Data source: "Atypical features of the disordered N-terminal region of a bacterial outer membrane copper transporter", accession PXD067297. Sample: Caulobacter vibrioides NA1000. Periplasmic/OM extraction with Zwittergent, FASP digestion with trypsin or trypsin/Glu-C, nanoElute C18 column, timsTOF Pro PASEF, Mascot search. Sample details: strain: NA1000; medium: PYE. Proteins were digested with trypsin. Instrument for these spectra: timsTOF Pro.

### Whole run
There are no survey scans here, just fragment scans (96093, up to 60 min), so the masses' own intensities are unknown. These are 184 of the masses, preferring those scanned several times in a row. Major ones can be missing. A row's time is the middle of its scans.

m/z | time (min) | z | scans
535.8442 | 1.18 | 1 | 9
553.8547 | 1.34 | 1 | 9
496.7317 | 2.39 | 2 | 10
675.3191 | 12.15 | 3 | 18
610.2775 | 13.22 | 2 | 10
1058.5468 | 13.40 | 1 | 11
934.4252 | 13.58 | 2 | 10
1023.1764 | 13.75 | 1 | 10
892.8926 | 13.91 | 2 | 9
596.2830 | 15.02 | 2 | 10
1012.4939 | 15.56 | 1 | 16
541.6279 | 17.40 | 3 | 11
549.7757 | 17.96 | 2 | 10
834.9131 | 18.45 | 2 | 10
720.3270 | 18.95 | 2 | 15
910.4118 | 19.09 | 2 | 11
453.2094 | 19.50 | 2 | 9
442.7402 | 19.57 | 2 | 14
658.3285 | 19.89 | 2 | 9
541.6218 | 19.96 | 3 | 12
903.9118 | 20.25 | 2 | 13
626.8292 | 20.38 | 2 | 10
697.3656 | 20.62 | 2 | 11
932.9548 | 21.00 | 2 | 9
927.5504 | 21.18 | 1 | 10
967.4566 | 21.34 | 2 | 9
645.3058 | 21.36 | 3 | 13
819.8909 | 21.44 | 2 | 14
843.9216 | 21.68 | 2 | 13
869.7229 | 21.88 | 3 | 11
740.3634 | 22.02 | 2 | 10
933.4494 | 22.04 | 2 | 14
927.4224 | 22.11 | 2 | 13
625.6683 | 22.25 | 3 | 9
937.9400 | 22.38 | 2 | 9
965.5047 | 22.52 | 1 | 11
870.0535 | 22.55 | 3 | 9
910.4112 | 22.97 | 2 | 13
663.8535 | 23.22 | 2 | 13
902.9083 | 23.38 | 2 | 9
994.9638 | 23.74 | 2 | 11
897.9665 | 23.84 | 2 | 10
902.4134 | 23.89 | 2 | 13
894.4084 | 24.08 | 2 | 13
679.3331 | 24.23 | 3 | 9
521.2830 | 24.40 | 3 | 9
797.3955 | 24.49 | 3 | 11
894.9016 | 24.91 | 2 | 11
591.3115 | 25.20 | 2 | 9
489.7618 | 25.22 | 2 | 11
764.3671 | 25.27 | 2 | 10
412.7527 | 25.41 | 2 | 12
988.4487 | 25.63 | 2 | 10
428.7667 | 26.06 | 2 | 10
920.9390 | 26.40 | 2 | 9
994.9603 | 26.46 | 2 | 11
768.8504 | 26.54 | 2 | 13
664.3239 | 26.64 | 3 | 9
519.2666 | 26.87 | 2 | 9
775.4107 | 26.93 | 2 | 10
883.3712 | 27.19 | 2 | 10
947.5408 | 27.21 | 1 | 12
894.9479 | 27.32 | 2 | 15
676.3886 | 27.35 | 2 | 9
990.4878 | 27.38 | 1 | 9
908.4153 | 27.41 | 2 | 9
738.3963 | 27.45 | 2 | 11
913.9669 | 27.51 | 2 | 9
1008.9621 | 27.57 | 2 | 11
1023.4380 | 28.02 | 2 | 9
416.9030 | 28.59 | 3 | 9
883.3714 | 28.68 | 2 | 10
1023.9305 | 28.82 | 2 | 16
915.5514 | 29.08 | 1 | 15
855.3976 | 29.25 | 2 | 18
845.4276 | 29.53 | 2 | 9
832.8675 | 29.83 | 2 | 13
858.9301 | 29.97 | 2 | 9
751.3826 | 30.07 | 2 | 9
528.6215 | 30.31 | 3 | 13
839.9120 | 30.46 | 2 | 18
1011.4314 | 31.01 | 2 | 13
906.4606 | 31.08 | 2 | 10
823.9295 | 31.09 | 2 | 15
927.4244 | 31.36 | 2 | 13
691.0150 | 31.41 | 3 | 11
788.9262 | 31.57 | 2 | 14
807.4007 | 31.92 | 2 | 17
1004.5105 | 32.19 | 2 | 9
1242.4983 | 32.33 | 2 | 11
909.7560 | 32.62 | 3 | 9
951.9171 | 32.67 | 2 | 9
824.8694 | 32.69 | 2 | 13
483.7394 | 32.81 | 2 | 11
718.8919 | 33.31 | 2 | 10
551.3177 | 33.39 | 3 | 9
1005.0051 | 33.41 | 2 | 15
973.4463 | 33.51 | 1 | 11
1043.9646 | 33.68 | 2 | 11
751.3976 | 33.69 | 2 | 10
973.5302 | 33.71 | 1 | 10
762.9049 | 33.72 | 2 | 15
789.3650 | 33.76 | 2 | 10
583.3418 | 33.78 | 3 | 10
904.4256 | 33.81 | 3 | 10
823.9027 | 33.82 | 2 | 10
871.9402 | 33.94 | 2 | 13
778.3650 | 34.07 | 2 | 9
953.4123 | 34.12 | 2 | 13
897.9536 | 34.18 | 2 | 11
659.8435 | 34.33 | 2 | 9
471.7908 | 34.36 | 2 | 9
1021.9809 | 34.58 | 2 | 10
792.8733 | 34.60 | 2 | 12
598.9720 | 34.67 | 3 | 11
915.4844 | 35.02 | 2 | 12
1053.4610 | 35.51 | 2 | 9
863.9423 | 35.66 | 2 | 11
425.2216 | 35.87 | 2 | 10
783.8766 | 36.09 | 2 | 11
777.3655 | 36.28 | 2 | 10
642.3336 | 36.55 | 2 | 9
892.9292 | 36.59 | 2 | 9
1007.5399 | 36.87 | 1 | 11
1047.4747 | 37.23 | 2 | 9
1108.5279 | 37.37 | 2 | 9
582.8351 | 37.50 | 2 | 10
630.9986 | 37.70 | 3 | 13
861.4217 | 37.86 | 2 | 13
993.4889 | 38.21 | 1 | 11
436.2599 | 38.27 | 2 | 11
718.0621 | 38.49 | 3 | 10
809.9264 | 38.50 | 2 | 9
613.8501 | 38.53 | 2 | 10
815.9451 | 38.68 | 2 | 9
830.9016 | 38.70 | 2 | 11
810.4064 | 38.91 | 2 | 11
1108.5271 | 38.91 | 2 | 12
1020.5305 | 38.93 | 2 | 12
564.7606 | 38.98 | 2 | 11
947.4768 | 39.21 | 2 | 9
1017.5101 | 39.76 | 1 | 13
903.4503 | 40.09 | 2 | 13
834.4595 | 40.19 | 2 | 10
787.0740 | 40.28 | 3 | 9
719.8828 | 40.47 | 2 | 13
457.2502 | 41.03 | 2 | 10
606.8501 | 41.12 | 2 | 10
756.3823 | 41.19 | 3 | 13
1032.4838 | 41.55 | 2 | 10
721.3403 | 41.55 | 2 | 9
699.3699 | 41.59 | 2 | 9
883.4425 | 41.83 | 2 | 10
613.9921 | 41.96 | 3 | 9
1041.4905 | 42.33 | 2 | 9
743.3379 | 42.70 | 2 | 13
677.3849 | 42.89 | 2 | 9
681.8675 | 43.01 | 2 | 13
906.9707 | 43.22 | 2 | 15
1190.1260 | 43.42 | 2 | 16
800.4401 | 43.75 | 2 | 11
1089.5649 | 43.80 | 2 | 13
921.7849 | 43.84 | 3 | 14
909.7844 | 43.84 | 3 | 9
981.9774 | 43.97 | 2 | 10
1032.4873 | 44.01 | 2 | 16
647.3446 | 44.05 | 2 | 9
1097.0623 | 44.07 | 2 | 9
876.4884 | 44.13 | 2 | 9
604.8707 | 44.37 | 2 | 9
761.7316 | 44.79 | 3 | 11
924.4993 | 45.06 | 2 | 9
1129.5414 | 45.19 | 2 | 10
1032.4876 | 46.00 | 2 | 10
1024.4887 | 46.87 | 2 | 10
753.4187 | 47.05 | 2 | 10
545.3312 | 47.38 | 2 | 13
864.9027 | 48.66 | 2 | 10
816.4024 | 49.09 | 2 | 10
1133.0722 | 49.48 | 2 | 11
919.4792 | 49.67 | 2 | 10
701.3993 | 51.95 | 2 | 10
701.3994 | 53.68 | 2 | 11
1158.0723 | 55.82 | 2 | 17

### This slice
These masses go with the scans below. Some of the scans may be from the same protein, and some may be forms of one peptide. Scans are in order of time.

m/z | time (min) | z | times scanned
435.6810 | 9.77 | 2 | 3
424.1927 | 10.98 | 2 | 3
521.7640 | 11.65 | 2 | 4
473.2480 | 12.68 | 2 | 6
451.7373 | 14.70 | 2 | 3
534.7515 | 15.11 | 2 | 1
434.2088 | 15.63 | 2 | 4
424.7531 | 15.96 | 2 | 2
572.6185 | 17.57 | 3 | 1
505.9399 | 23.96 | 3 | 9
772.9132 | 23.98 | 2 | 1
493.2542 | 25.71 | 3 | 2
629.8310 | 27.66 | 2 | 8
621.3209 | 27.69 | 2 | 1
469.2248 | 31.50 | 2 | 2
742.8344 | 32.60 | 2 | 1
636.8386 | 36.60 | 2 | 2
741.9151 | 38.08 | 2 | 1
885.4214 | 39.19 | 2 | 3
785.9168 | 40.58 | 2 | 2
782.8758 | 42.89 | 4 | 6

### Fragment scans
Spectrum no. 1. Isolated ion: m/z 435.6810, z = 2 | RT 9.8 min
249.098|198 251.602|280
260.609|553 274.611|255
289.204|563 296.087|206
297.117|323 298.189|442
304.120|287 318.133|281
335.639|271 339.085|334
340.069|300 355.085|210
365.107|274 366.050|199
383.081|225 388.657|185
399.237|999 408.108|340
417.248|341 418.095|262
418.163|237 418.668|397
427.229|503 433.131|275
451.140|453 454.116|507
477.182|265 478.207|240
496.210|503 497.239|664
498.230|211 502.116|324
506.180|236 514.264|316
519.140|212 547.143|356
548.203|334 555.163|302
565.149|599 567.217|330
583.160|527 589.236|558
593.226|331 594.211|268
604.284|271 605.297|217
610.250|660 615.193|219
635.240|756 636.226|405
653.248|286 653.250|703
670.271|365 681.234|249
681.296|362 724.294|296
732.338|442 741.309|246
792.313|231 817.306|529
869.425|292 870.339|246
Best candidate: EADNEIR plus an aluminium ion in place of three protons (+23.958 Da), site not determined
Chance of being right: 90%
Other candidates: nothing close
Source protein: Vitamin B12 receptor (CCNA_01826, A0A0H3C7I0)
Peak identities:
- 335.639: y5^2
- 340.069: b3
- 399.237: y3-18
- 417.248: y3
- 454.116: b4
- 514.264: y4-17
- 555.163: a5
- 565.149: b5-18
- 583.160: b5
- 653.248: y5-17
- 670.271: y5
- 724.294: y6-17
- 741.309: y6

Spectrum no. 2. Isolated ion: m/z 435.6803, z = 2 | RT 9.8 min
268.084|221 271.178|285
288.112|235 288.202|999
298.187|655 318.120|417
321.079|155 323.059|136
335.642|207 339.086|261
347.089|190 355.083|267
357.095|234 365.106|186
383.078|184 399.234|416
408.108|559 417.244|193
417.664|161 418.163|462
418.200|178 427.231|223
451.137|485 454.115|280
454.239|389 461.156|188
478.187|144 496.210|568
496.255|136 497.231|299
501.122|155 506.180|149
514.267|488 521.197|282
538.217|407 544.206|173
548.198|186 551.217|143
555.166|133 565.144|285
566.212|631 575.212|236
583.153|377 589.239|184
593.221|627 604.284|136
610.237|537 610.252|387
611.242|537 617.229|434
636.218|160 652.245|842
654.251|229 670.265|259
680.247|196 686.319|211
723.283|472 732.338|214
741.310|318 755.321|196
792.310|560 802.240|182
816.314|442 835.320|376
The same precursor as scan 1 and at about the same time. Shared peaks include that scan's b4, b5, y3, y5, y5^2 and y6.
Best candidate: EADNEIR plus an aluminium ion in place of three protons (+23.958 Da), site not determined
Chance of being right: 90%
Other candidates: nothing close
Source protein: Vitamin B12 receptor (CCNA_01826, A0A0H3C7I0)
Peak identities:
- 271.178: y2-17
- 288.202: y2
- 335.642: y5^2
- 383.078: internal D(al)NE
- 399.234: y3-18
- 417.244: y3
- 454.115: b4
- 514.267: y4-17
- 565.144: b5-18
- 583.153: b5
- 670.265: y5
- 741.310: y6

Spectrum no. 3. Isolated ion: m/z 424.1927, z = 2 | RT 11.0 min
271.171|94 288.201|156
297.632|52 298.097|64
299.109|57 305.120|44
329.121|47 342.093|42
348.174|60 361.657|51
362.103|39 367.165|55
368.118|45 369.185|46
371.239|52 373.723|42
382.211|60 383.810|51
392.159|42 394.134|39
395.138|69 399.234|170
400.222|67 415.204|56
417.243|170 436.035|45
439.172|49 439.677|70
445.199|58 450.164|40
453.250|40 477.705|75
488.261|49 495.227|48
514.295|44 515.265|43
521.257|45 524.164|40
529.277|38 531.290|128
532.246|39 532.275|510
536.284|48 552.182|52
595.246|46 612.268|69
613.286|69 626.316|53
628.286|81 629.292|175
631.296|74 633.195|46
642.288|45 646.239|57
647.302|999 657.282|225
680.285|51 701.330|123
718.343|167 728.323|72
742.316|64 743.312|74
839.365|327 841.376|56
Relative to scan 2, the neutral mass is about 22.98 Da lighter. Recurring here: scan 2's y2 and y3. Moved by the same mass: that scan's y5 to 647.302, y6 to 718.343.
Best candidate: EADN(deam)EIR
Chance of being right: 99%
Other candidates: nothing close
Source protein: Vitamin B12 receptor (CCNA_01826, A0A0H3C7I0)
Peak identities:
- 288.201: y2
- 399.234: y3-18
- 400.222: y3-17
- 417.243: y3
- 532.275: y4
- 629.292: y5-18
- 647.302: y5
- 718.343: y6

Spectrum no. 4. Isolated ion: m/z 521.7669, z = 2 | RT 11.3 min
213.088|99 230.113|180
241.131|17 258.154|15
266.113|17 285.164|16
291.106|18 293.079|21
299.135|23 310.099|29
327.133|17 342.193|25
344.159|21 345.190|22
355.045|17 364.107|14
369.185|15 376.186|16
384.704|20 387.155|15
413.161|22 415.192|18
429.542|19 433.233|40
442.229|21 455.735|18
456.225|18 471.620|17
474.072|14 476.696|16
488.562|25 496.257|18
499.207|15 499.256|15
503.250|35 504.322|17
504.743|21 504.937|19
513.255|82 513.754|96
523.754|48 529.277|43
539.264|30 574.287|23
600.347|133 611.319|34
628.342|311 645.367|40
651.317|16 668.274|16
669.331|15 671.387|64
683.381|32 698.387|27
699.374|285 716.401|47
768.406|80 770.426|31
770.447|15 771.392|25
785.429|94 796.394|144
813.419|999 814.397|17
Best candidate: TRSPSVANPN
Chance of being right: 99%
Other candidates: nothing close
Source protein: Vitamin B12 receptor (CCNA_01826, A0A0H3C7I0)
Peak identities:
- 213.088: y2-17
- 230.113: y2
- 241.131: b2-17
- 258.154: b2
- 327.133: y3-17
- 344.159: y3
- 345.190: b3
- 415.192: y4
- 455.735: b9^2
- 513.255: precursor-17^2
- 513.754: precursor-17^2 M+1
- 529.277: b5
- 600.347: a6
- 611.319: b6-17
- 628.342: b6
- 671.387: a7
- 699.374: b7
- 785.429: a8
- 796.394: b8-17
- 813.419: b8

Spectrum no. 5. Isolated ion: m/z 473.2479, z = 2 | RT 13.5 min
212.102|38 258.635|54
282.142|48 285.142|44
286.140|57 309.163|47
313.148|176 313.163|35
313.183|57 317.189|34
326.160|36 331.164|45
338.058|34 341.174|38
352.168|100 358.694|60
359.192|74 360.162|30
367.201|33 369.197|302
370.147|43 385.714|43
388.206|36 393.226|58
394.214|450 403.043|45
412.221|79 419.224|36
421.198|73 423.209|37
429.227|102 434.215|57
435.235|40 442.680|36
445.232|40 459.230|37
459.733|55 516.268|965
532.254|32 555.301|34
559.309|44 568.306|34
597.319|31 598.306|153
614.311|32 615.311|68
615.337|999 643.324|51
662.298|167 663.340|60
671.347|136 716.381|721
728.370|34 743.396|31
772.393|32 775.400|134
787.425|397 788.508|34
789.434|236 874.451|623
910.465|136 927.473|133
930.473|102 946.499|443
Best candidate: ASATVFH(cam)R
Chance of being right: 75%
Other candidates: none of these (25%)
Source protein: Vitamin B12 receptor (CCNA_01826, A0A0H3C7I0), if the peptide is right
Peak identities:
- 212.102: b3-18
- 313.148: b4-18
- 331.164: b4
- 352.168: y2-17
- 358.694: y5^2
- 359.192: internal SATV
- 369.197: y2
- 394.214: y6^2
- 412.221: b5-18
- 516.268: y3
- 598.306: y4-17
- 615.337: y4
- 716.381: y5
- 787.425: y6
- 874.451: y7

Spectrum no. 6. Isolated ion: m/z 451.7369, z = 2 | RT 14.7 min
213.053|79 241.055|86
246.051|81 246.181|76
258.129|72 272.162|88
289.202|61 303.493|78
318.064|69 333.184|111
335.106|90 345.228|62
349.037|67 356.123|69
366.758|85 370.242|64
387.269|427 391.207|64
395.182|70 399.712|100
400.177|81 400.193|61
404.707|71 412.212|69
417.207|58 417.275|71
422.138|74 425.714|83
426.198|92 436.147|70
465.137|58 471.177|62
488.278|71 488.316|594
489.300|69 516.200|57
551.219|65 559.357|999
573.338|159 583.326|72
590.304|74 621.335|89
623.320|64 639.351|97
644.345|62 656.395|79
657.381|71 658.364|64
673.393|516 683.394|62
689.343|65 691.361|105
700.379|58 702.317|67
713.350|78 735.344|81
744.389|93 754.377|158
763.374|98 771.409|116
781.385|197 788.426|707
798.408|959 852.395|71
Best candidate: NDNATVLR
Chance of being right: 99%
Other candidates: nothing close
Source protein: Vitamin B12 receptor (CCNA_01826, A0A0H3C7I0)
Peak identities:
- 213.053: b2-17
- 370.242: y3-17
- 387.269: y3
- 488.316: y4
- 516.200: b5
- 559.357: y5
- 673.393: y6
- 788.426: y7

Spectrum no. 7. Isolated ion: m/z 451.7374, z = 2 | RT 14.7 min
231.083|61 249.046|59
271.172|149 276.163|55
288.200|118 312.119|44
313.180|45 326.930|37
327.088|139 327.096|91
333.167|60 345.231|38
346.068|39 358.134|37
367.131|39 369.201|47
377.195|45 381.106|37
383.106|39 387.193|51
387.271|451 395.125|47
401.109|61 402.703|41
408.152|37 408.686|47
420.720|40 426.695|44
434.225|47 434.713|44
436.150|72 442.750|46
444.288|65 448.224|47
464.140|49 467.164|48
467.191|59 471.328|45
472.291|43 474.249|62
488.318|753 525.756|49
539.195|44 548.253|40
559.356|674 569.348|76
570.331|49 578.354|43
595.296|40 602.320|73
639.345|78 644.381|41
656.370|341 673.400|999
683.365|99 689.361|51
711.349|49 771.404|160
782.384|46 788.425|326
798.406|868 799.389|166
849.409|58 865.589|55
The same precursor as scan 6 and at about the same time. Shared peaks include scan 6's y3, y4, y5, y6 and y7.
Best candidate: NDNATVLR
Chance of being right: 99%
Other candidates: nothing close
Source protein: Vitamin B12 receptor (CCNA_01826, A0A0H3C7I0)
Peak identities:
- 288.200: y2
- 327.096: b3-17
- 387.271: y3
- 488.318: y4
- 559.356: y5
- 656.370: y6-17
- 673.400: y6
- 771.404: y7-17
- 788.425: y7

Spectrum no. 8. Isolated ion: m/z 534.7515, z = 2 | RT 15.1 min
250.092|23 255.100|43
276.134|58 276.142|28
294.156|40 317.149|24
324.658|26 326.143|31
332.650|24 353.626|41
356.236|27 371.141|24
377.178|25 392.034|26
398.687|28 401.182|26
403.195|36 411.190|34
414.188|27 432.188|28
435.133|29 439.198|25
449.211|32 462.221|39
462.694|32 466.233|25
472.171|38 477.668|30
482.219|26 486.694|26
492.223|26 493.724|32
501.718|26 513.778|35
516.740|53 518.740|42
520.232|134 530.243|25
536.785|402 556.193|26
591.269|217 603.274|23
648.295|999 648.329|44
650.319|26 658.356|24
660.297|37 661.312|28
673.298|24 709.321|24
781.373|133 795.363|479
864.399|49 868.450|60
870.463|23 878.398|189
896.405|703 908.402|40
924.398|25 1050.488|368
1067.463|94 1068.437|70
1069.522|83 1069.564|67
Best candidate: TATFGAESER
Chance of being right: 99%
Other candidates: nothing close
Source protein: Vitamin B12 receptor (CCNA_01826, A0A0H3C7I0)
Peak identities:
- 276.134: internal FGA
- 377.178: internal ATFG
- 403.195: b4-18
- 520.232: y4
- 591.269: y5
- 648.295: y6
- 660.297: b7-18
- 795.363: y7
- 878.398: y8-18
- 896.405: y8

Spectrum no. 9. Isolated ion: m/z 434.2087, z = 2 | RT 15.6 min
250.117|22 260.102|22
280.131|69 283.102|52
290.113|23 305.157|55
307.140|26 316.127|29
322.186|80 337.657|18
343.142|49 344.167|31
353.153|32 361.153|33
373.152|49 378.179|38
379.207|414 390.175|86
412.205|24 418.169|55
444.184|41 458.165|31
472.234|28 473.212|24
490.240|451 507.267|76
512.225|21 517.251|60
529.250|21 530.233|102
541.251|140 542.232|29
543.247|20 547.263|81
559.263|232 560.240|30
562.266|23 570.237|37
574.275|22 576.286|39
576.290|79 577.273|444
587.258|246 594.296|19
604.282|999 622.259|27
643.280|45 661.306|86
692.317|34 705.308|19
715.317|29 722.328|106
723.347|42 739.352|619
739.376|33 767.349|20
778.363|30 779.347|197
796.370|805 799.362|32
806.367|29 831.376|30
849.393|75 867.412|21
Best candidate: AGYS(-h2o)QGFR
Chance of being right: 90%
Other candidates: nothing close
Source protein: Vitamin B12 receptor (CCNA_01826, A0A0H3C7I0)
Peak identities:
- 280.131: y5-17^2
- 290.113: internal GYS(-h2o)
- 305.157: y2-17
- 322.186: y2
- 343.142: b4-18
- 361.153: b4
- 379.207: y3
- 390.175: y7-17^2
- 418.169: internal GYS(-h2o)Q
- 490.240: y4-17
- 507.267: y4
- 559.263: y5-17
- 576.290: y5
- 722.328: y6-17
- 739.352: y6
- 778.363: y7-18
- 779.347: y7-17
- 796.370: y7
- 867.412: precursor

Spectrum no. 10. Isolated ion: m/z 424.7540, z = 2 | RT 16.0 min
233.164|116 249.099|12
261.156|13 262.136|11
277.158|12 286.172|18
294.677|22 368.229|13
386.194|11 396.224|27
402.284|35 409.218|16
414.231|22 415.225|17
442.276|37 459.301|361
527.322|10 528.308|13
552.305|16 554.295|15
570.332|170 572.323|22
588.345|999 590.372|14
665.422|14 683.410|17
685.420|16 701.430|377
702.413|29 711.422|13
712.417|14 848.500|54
Best candidate: FLEGKVR
Chance of being right: 99%
Other candidates: nothing close
Source protein: Vitamin B12 receptor (CCNA_01826, A0A0H3C7I0)
Peak identities:
- 233.164: a2
- 261.156: b2
- 294.677: y5^2
- 402.284: y3
- 414.231: internal EGKV
- 442.276: y4-17
- 459.301: y4
- 570.332: y5-18
- 588.345: y5
- 683.410: y6-18
- 701.430: y6
- 848.500: precursor

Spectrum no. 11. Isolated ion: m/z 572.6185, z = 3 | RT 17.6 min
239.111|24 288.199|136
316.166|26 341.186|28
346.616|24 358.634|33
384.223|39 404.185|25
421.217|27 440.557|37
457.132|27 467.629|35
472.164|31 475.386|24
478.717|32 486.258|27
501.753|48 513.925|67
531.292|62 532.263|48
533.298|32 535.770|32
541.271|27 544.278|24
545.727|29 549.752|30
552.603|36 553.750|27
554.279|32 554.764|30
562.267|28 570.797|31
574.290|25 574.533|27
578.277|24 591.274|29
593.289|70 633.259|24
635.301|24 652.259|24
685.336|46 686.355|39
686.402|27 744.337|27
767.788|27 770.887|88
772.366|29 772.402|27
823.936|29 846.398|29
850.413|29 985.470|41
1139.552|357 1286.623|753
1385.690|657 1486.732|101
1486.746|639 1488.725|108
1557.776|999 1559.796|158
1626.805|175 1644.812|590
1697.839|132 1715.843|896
Best candidate: ASATVFHREADNEIR
Chance of being right: 99%
Other candidates: nothing close
Source protein: Vitamin B12 receptor (CCNA_01826, A0A0H3C7I0)
Peak identities:
- 288.199: y2
- 501.753: y8^2
- 531.292: y4
- 535.770: b10^2
- 593.289: b11^2
- 635.301: y10-17^2
- 770.887: y13-17^2
- 846.398: y7
- 985.470: y8-17
- 1139.552: y9
- 1286.623: y10
- 1385.690: y11
- 1486.746: y12
- 1557.776: y13
- 1626.805: y14-18
- 1644.812: y14
- 1715.843: precursor

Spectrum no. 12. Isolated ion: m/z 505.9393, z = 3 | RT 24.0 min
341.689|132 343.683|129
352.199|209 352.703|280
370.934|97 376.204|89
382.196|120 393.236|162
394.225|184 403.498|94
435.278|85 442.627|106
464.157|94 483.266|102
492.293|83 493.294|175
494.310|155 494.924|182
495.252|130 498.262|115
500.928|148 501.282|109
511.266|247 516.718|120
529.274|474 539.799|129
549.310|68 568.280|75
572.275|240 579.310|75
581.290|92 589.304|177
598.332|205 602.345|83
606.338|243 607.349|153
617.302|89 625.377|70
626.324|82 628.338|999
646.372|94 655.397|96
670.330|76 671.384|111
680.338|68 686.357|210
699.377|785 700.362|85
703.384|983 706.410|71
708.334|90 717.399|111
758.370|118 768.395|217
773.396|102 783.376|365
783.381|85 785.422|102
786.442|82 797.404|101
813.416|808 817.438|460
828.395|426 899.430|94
Against scan 4, the neutral mass is about 473.28 Da heavier. Shared peaks include that scan's b5, b6, b7 and b8. Moved by the same mass: that scan's y2 to 703.384 (y6 here), y3 to 817.438 (y7 here).
Best candidate: TRSPSVANPNVAFR
Chance of being right: 90%
Other candidates: nothing close
Source protein: Vitamin B12 receptor (CCNA_01826, A0A0H3C7I0)
Peak identities:
- 343.683: y6-17^2
- 352.199: y6^2
- 376.204: y3-17
- 492.293: y4
- 511.266: b5-18
- 529.274: b5
- 589.304: y5-17
- 606.338: y5
- 628.338: b6
- 671.384: a7
- 686.357: y6-17
- 699.377: b7
- 703.384: y6
- 785.422: a8
- 813.416: b8
- 817.438: y7

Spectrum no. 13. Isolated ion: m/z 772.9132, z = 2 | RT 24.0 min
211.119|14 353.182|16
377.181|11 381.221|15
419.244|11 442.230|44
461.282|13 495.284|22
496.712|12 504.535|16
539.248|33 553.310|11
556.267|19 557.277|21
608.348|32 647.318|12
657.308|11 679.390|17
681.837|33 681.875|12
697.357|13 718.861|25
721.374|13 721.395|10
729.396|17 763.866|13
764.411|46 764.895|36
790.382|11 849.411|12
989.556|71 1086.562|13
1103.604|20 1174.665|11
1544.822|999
Best candidate: SPSVANPNVAFRTGK
Chance of being right: 90%
Other candidates: nothing close
Source protein: Vitamin B12 receptor (CCNA_01826, A0A0H3C7I0)
Peak identities:
- 353.182: b4-18
- 381.221: y7-17^2
- 442.230: b5
- 461.282: y4
- 495.284: y9^2
- 539.248: b6-17
- 556.267: b6
- 608.348: y5
- 679.390: y6
- 729.396: y14^2
- 764.411: precursor-17^2
- 849.411: b9-17
- 989.556: y9
- 1086.562: y10-17
- 1103.604: y10
- 1544.822: precursor

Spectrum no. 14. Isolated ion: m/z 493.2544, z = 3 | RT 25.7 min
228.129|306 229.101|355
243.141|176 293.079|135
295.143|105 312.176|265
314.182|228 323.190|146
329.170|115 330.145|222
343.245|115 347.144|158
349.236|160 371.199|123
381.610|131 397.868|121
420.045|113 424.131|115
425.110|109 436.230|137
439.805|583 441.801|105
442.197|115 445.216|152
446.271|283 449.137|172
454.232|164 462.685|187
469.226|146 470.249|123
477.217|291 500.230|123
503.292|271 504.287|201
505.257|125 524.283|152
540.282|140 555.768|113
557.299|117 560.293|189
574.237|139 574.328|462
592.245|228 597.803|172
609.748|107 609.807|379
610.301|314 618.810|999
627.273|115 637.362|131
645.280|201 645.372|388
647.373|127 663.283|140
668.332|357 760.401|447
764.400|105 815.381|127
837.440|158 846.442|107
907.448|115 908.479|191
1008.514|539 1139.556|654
Best candidate: AAVPMTFDAAGK(cam)NK
Chance of being right: 65%
Other candidates: AAVPMTFDAAGKNK(cam) (5%); none of these (30%)
Positional isomers that this scan does not fully resolve.
Source protein: Vitamin B12 receptor (CCNA_01826, A0A0H3C7I0), if the peptide is right
Peak identities under the best match:
- 229.101: internal PM
- 314.182: internal AGK(cam)
- 323.190: y6^2
- 446.271: y3
- 454.232: y8^2
- 470.249: b5
- 477.217: internal PMTF
- 503.292: y4
- 557.299: y5-17
- 574.328: y5
- 592.245: internal PMTFD
- 609.807: y11-18^2
- 610.301: y11-17^2
- 618.810: y11^2
- 645.372: y6
- 663.283: internal PMTFDA
- 668.332: y12^2
- 760.401: y7
- 815.381: b8-18
- 907.448: y8
- 1008.514: y9
- 1139.556: y10

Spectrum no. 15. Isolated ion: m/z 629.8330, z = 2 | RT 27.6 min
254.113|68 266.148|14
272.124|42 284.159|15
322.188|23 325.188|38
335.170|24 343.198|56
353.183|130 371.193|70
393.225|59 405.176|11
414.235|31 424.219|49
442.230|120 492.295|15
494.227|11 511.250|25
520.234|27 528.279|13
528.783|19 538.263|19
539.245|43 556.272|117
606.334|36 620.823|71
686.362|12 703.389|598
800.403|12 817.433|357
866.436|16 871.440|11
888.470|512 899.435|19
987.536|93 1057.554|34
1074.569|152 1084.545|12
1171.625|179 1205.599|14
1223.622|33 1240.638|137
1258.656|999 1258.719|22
Against scan 12, this peptide measures about 257.14 Da lighter. The peaks in common include that scan's y4, y5, y6 and y7. Moved by the same mass: that scan's b5 to 272.124 (b3 here), b6 to 371.193 (b4 here), b7 to 442.230 (b5 here), b8 to 556.272 (b6 here).
Best candidate: SPSVANPNVAFR
Chance of being right: 99%
Other candidates: nothing close
Source protein: Vitamin B12 receptor (CCNA_01826, A0A0H3C7I0)
Peak identities:
- 254.113: b3-18
- 266.148: internal PSV-18
- 272.124: b3
- 284.159: internal PSV
- 322.188: y2
- 343.198: a4
- 353.183: b4-18
- 371.193: b4
- 393.225: y3
- 414.235: a5
- 424.219: b5-18
- 442.230: b5
- 492.295: y4
- 528.279: a6
- 528.783: y10-18^2
- 538.263: b6-18
- 539.245: b6-17
- 556.272: b6
- 606.334: y5
- 620.823: precursor-18^2
- 686.362: y6-17
- 703.389: y6
- 800.403: y7-17
- 817.433: y7
- 866.436: b9
- 871.440: y8-17
- 888.470: y8
- 987.536: y9
- 1074.569: y10
- 1084.545: b11
- 1171.625: y11
- 1258.656: precursor

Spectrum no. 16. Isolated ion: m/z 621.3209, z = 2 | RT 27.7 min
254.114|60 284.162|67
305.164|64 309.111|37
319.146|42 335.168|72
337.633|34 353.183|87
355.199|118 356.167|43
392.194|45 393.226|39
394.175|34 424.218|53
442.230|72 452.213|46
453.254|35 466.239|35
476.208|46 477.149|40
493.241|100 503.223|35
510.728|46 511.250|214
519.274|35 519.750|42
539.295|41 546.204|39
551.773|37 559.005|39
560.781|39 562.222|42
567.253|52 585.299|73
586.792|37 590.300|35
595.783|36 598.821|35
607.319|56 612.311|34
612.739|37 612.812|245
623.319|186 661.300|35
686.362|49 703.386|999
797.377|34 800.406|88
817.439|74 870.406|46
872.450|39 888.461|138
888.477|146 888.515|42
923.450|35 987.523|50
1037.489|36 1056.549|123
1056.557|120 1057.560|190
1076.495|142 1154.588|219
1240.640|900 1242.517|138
Best candidate: not identified

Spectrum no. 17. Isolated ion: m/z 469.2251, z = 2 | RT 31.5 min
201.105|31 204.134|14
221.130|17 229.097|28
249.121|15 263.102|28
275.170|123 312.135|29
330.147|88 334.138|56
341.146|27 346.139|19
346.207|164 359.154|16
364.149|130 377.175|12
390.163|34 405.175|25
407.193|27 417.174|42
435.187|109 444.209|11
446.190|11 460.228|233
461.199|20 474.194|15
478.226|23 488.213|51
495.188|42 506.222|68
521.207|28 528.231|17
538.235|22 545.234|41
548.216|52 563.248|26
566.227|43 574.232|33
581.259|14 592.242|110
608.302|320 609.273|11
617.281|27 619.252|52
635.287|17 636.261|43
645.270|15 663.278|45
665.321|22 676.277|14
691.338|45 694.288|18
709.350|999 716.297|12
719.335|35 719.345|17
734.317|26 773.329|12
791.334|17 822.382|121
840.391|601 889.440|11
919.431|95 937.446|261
Best candidate: PMTFDAAGK
Chance of being right: 99%
Other candidates: nothing close
Source protein: Vitamin B12 receptor (CCNA_01826, A0A0H3C7I0)
Peak identities:
- 201.105: a2
- 204.134: y2
- 229.097: b2
- 249.121: internal TF
- 263.102: internal FD
- 275.170: y3
- 312.135: b3-18
- 330.147: b3
- 334.138: internal FDA
- 346.139: internal TFD-18
- 346.207: y4
- 364.149: internal TFD
- 405.175: internal FDAA
- 435.187: internal TFDA
- 444.209: y5-17
- 495.188: internal MTFD
- 574.232: b5-18
- 592.242: b5
- 608.302: y6
- 635.287: a6
- 645.270: b6-18
- 663.278: b6
- 691.338: y7-18
- 709.350: y7
- 734.317: b7
- 773.329: b8-18
- 791.334: b8
- 822.382: y8-18
- 840.391: y8
- 937.446: precursor

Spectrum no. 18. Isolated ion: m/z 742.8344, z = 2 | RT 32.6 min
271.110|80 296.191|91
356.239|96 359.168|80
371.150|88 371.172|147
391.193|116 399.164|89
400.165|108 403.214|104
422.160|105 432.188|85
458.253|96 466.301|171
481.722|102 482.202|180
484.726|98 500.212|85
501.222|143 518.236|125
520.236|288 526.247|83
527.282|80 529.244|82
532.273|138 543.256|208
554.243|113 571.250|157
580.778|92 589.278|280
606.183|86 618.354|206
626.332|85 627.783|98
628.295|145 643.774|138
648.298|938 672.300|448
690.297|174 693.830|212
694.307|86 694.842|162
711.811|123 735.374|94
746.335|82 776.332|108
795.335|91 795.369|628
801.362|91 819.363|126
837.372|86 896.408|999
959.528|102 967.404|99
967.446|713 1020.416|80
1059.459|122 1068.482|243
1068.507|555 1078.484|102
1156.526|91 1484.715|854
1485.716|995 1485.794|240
Compared with scan 8, this peptide measures about 416.17 Da heavier. The peaks in common include scan 8's y4, y6, y7 and y8.
Best candidate: ETWTATFGAESER
Chance of being right: 99%
Other candidates: nothing close
Source protein: Vitamin B12 receptor (CCNA_01826, A0A0H3C7I0)
Peak identities:
- 359.168: internal WTA
- 391.193: y3
- 399.164: b3-18
- 500.212: b4-18
- 520.236: y4
- 526.247: y10-17^2
- 571.250: b5-18
- 627.783: y11^2
- 648.298: y6
- 672.300: b6-18
- 690.297: b6
- 795.369: y7
- 819.363: b7-18
- 837.372: b7
- 896.408: y8
- 967.446: y9
- 1068.507: y10

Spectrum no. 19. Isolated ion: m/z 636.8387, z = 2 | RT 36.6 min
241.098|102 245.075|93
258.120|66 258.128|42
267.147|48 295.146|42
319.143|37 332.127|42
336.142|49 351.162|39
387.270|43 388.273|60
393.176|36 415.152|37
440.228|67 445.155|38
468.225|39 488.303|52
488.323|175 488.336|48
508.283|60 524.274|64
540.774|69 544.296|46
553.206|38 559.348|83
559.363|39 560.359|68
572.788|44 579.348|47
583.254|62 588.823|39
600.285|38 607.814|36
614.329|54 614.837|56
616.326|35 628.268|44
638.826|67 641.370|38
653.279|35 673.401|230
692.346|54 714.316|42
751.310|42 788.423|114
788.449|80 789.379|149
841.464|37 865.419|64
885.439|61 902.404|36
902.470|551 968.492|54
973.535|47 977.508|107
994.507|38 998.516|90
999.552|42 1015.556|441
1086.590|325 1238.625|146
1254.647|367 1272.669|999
Compared with scan 7, the neutral mass is about 370.20 Da heavier. Shared peaks include that scan's y3, y4, y5, y6 and y7.
Best candidate: WALNDNATVLR
Chance of being right: 99%
Other candidates: nothing close
Source protein: Vitamin B12 receptor (CCNA_01826, A0A0H3C7I0)
Peak identities:
- 258.120: b2
- 387.270: y3
- 468.225: b4-17
- 488.323: y4
- 508.283: y9^2
- 559.363: y5
- 583.254: b5-17
- 600.285: b5
- 673.401: y6
- 714.316: b6
- 788.423: y7
- 885.439: y8-17
- 902.470: y8
- 998.516: y9-17
- 1015.556: y9
- 1086.590: y10
- 1272.669: precursor

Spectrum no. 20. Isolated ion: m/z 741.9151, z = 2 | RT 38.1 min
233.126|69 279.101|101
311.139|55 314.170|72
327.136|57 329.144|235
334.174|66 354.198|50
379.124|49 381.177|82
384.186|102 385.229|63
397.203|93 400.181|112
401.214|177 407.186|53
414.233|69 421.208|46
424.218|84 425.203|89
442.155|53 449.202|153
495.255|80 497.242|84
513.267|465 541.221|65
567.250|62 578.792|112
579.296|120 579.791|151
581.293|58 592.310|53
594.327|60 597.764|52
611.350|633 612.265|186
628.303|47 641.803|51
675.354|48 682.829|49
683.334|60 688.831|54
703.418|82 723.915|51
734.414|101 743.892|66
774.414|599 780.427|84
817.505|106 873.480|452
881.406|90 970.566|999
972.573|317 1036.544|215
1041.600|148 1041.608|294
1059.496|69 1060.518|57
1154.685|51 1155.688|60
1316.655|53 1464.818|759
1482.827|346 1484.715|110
Best candidate: QAEIAPGLTVTGGLR
Chance of being right: 75%
Other candidates: none of these (25%)
Source protein: Vitamin B12 receptor (CCNA_01826, A0A0H3C7I0), if the peptide is right
Peak identities:
- 311.139: b3-18
- 314.170: internal AEI
- 329.144: b3
- 424.218: b4-18
- 425.203: b4-17
- 495.255: b5-18
- 513.267: b5
- 592.310: b6-18
- 703.418: y7
- 780.427: b8
- 970.566: y10
- 1041.608: y11
- 1154.685: y12
- 1155.688: y12 M+1
- 1482.827: precursor

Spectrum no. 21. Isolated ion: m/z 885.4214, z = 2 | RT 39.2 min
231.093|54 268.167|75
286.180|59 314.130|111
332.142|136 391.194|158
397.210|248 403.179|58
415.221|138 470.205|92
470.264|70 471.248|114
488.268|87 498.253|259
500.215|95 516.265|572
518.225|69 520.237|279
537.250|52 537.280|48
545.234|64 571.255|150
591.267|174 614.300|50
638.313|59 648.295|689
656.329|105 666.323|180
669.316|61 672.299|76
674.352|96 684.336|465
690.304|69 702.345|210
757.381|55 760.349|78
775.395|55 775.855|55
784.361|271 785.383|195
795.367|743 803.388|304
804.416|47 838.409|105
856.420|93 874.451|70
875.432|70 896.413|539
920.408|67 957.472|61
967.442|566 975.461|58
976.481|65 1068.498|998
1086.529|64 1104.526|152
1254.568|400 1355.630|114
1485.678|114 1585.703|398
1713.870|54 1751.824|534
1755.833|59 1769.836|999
Relative to scan 18, the neutral mass is about 285.17 Da heavier. The peaks in common include that scan's y3, y4, y6, y7, y8, y9 and y10. Shifted by that mass: that scan's b6 to 975.461 (b9 here).
Best candidate: AITETWTATFGAESER
Chance of being right: 99%
Other candidates: nothing close
Source protein: Vitamin B12 receptor (CCNA_01826, A0A0H3C7I0)
Peak identities:
- 268.167: b3-18
- 286.180: b3
- 391.194: y3
- 397.210: b4-18
- 415.221: b4
- 488.268: a5
- 498.253: b5-18
- 516.265: b5
- 518.225: internal TETW
- 520.237: y4
- 591.267: y5
- 648.295: y6
- 669.316: y12-18^2
- 674.352: a6
- 684.336: b6-18
- 702.345: b6
- 775.395: a7
- 784.361: y14-18^2
- 785.383: b7-18
- 795.367: y7
- 803.388: b7
- 856.420: b8-18
- 896.413: y8
- 957.472: b9-18
- 967.442: y9
- 975.461: b9
- 1068.498: y10
- 1104.526: b10-18
- 1254.568: y11
- 1355.630: y12
- 1585.703: y14
- 1769.836: precursor

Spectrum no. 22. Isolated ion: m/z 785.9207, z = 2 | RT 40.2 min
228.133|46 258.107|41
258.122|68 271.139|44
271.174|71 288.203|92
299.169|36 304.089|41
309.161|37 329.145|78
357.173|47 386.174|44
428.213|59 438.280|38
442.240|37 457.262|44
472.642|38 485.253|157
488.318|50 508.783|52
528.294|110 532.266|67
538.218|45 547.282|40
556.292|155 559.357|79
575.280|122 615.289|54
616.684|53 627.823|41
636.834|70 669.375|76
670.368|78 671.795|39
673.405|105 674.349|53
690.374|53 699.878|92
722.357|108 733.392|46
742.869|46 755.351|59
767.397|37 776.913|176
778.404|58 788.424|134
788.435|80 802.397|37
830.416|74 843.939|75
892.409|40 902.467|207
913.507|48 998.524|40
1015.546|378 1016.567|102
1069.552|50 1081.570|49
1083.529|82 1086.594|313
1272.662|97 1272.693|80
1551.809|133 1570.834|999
Compared with scan 19, the neutral mass is about 298.16 Da heavier. Recurring here: scan 19's y4, y5, y6, y7, y8, y9 and y10. Shifted by that mass: that scan's b2 to 556.292 (b6 here).
Best candidate: VGAAWALNDNATVLR
Chance of being right: 99%
Other candidates: nothing close
Source protein: Vitamin B12 receptor (CCNA_01826, A0A0H3C7I0)
Peak identities:
- 228.133: b3
- 258.122: internal AW
- 271.174: y2-17
- 288.203: y2
- 299.169: b4
- 485.253: b5
- 488.318: y4
- 528.294: a6
- 556.292: b6
- 559.357: y5
- 627.823: y11-18^2
- 636.834: y11^2
- 669.375: b7
- 673.405: y6
- 776.913: precursor-18^2
- 788.424: y7
- 902.467: y8
- 998.524: y9-17
- 1015.546: y9
- 1069.552: y10-17
- 1083.529: b11
- 1086.594: y10
- 1272.662: y11
- 1570.834: precursor

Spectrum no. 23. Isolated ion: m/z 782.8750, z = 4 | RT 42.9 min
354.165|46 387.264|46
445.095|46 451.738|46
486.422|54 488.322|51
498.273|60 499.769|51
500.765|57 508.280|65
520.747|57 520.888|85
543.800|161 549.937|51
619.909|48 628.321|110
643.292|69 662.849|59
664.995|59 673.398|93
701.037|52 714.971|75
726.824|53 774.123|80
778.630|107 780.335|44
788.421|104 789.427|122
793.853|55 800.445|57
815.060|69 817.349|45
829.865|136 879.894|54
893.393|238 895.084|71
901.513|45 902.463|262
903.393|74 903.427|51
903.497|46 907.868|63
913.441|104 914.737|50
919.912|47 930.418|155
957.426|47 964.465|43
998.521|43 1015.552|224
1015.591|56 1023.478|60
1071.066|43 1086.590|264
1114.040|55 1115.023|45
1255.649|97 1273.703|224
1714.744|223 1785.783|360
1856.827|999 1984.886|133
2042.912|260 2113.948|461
Against scan 22, this peptide measures about 1557.64 Da heavier. Recurring here: scan 22's y4, y6, y7, y8, y9 and y10. Shifted by that mass: scan 22's b3 to 1785.783 (b17 here), b4 to 1856.827 (b18 here), b5 to 2042.912 (b19 here), b6 to 2113.948 (b20 here).
Best candidate: YEDHDAYGAHTLGQVGAAWALNDNATVLR
Chance of being right: 90%
Other candidates: nothing close
Source protein: Vitamin B12 receptor (CCNA_01826, A0A0H3C7I0)
Peak identities:
- 451.738: y8^2
- 488.322: y4
- 499.769: y9-17^2
- 508.280: y9^2
- 543.800: y10^2
- 628.321: y11-17^2
- 673.398: y6
- 778.630: precursor-17^4
- 788.421: y7
- 893.393: b17^2
- 902.463: y8
- 914.737: b26^3
- 919.912: b18-18^2
- 998.521: y9-17
- 1015.552: y9
- 1086.590: y10
- 1255.649: y11-17
- 1714.744: b16
- 1785.783: b17
- 1856.827: b18
- 2042.912: b19
- 2113.948: b20

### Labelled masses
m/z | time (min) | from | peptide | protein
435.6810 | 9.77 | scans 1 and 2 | EADNEIR plus an aluminium ion in place of three protons (+23.958 Da), site not determined | Vitamin B12 receptor (A0A0H3C7I0)
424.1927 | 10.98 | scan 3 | EADN(deam)EIR | Vitamin B12 receptor (A0A0H3C7I0)
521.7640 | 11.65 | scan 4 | TRSPSVANPN | Vitamin B12 receptor (A0A0H3C7I0)
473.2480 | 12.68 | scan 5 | ASATVFH(cam)R (uncertain) | Vitamin B12 receptor (A0A0H3C7I0), if the peptide is right
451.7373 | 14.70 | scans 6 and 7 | NDNATVLR | Vitamin B12 receptor (A0A0H3C7I0)
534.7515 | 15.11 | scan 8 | TATFGAESER | Vitamin B12 receptor (A0A0H3C7I0)
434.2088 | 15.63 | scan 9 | AGYS(-h2o)QGFR | Vitamin B12 receptor (A0A0H3C7I0)
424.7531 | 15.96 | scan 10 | FLEGKVR | Vitamin B12 receptor (A0A0H3C7I0)
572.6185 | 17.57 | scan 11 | ASATVFHREADNEIR | Vitamin B12 receptor (A0A0H3C7I0)
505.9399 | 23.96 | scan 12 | TRSPSVANPNVAFR | Vitamin B12 receptor (A0A0H3C7I0)
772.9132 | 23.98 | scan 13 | SPSVANPNVAFRTGK | Vitamin B12 receptor (A0A0H3C7I0)
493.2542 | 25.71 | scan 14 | AAVPMTFDAAGK(cam)NK (uncertain) | Vitamin B12 receptor (A0A0H3C7I0), if the peptide is right
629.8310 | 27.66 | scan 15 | SPSVANPNVAFR | Vitamin B12 receptor (A0A0H3C7I0)
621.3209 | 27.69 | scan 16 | unknown | -
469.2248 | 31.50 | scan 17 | PMTFDAAGK | Vitamin B12 receptor (A0A0H3C7I0)
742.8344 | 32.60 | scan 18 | ETWTATFGAESER | Vitamin B12 receptor (A0A0H3C7I0)
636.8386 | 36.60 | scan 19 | WALNDNATVLR | Vitamin B12 receptor (A0A0H3C7I0)
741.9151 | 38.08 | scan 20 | QAEIAPGLTVTGGLR (uncertain) | Vitamin B12 receptor (A0A0H3C7I0), if the peptide is right
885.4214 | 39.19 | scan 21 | AITETWTATFGAESER | Vitamin B12 receptor (A0A0H3C7I0)
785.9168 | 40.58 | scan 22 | VGAAWALNDNATVLR | Vitamin B12 receptor (A0A0H3C7I0)
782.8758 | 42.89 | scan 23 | YEDHDAYGAHTLGQVGAAWALNDNATVLR | Vitamin B12 receptor (A0A0H3C7I0)

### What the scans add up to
- Scans 1, 2, 3, 4, 6, 7, 8, 9, 10, 11, 12, 13, 15, 17, 18, 19, 21, 22 and 23: 16 peptides of Vitamin B12 receptor (CCNA_01826, A0A0H3C7I0). These scans cover residues 315-323, 334-349, 354-370, 396-432 and 464-485 of its 650 residues. Scans 5, 14 and 20 may belong here too.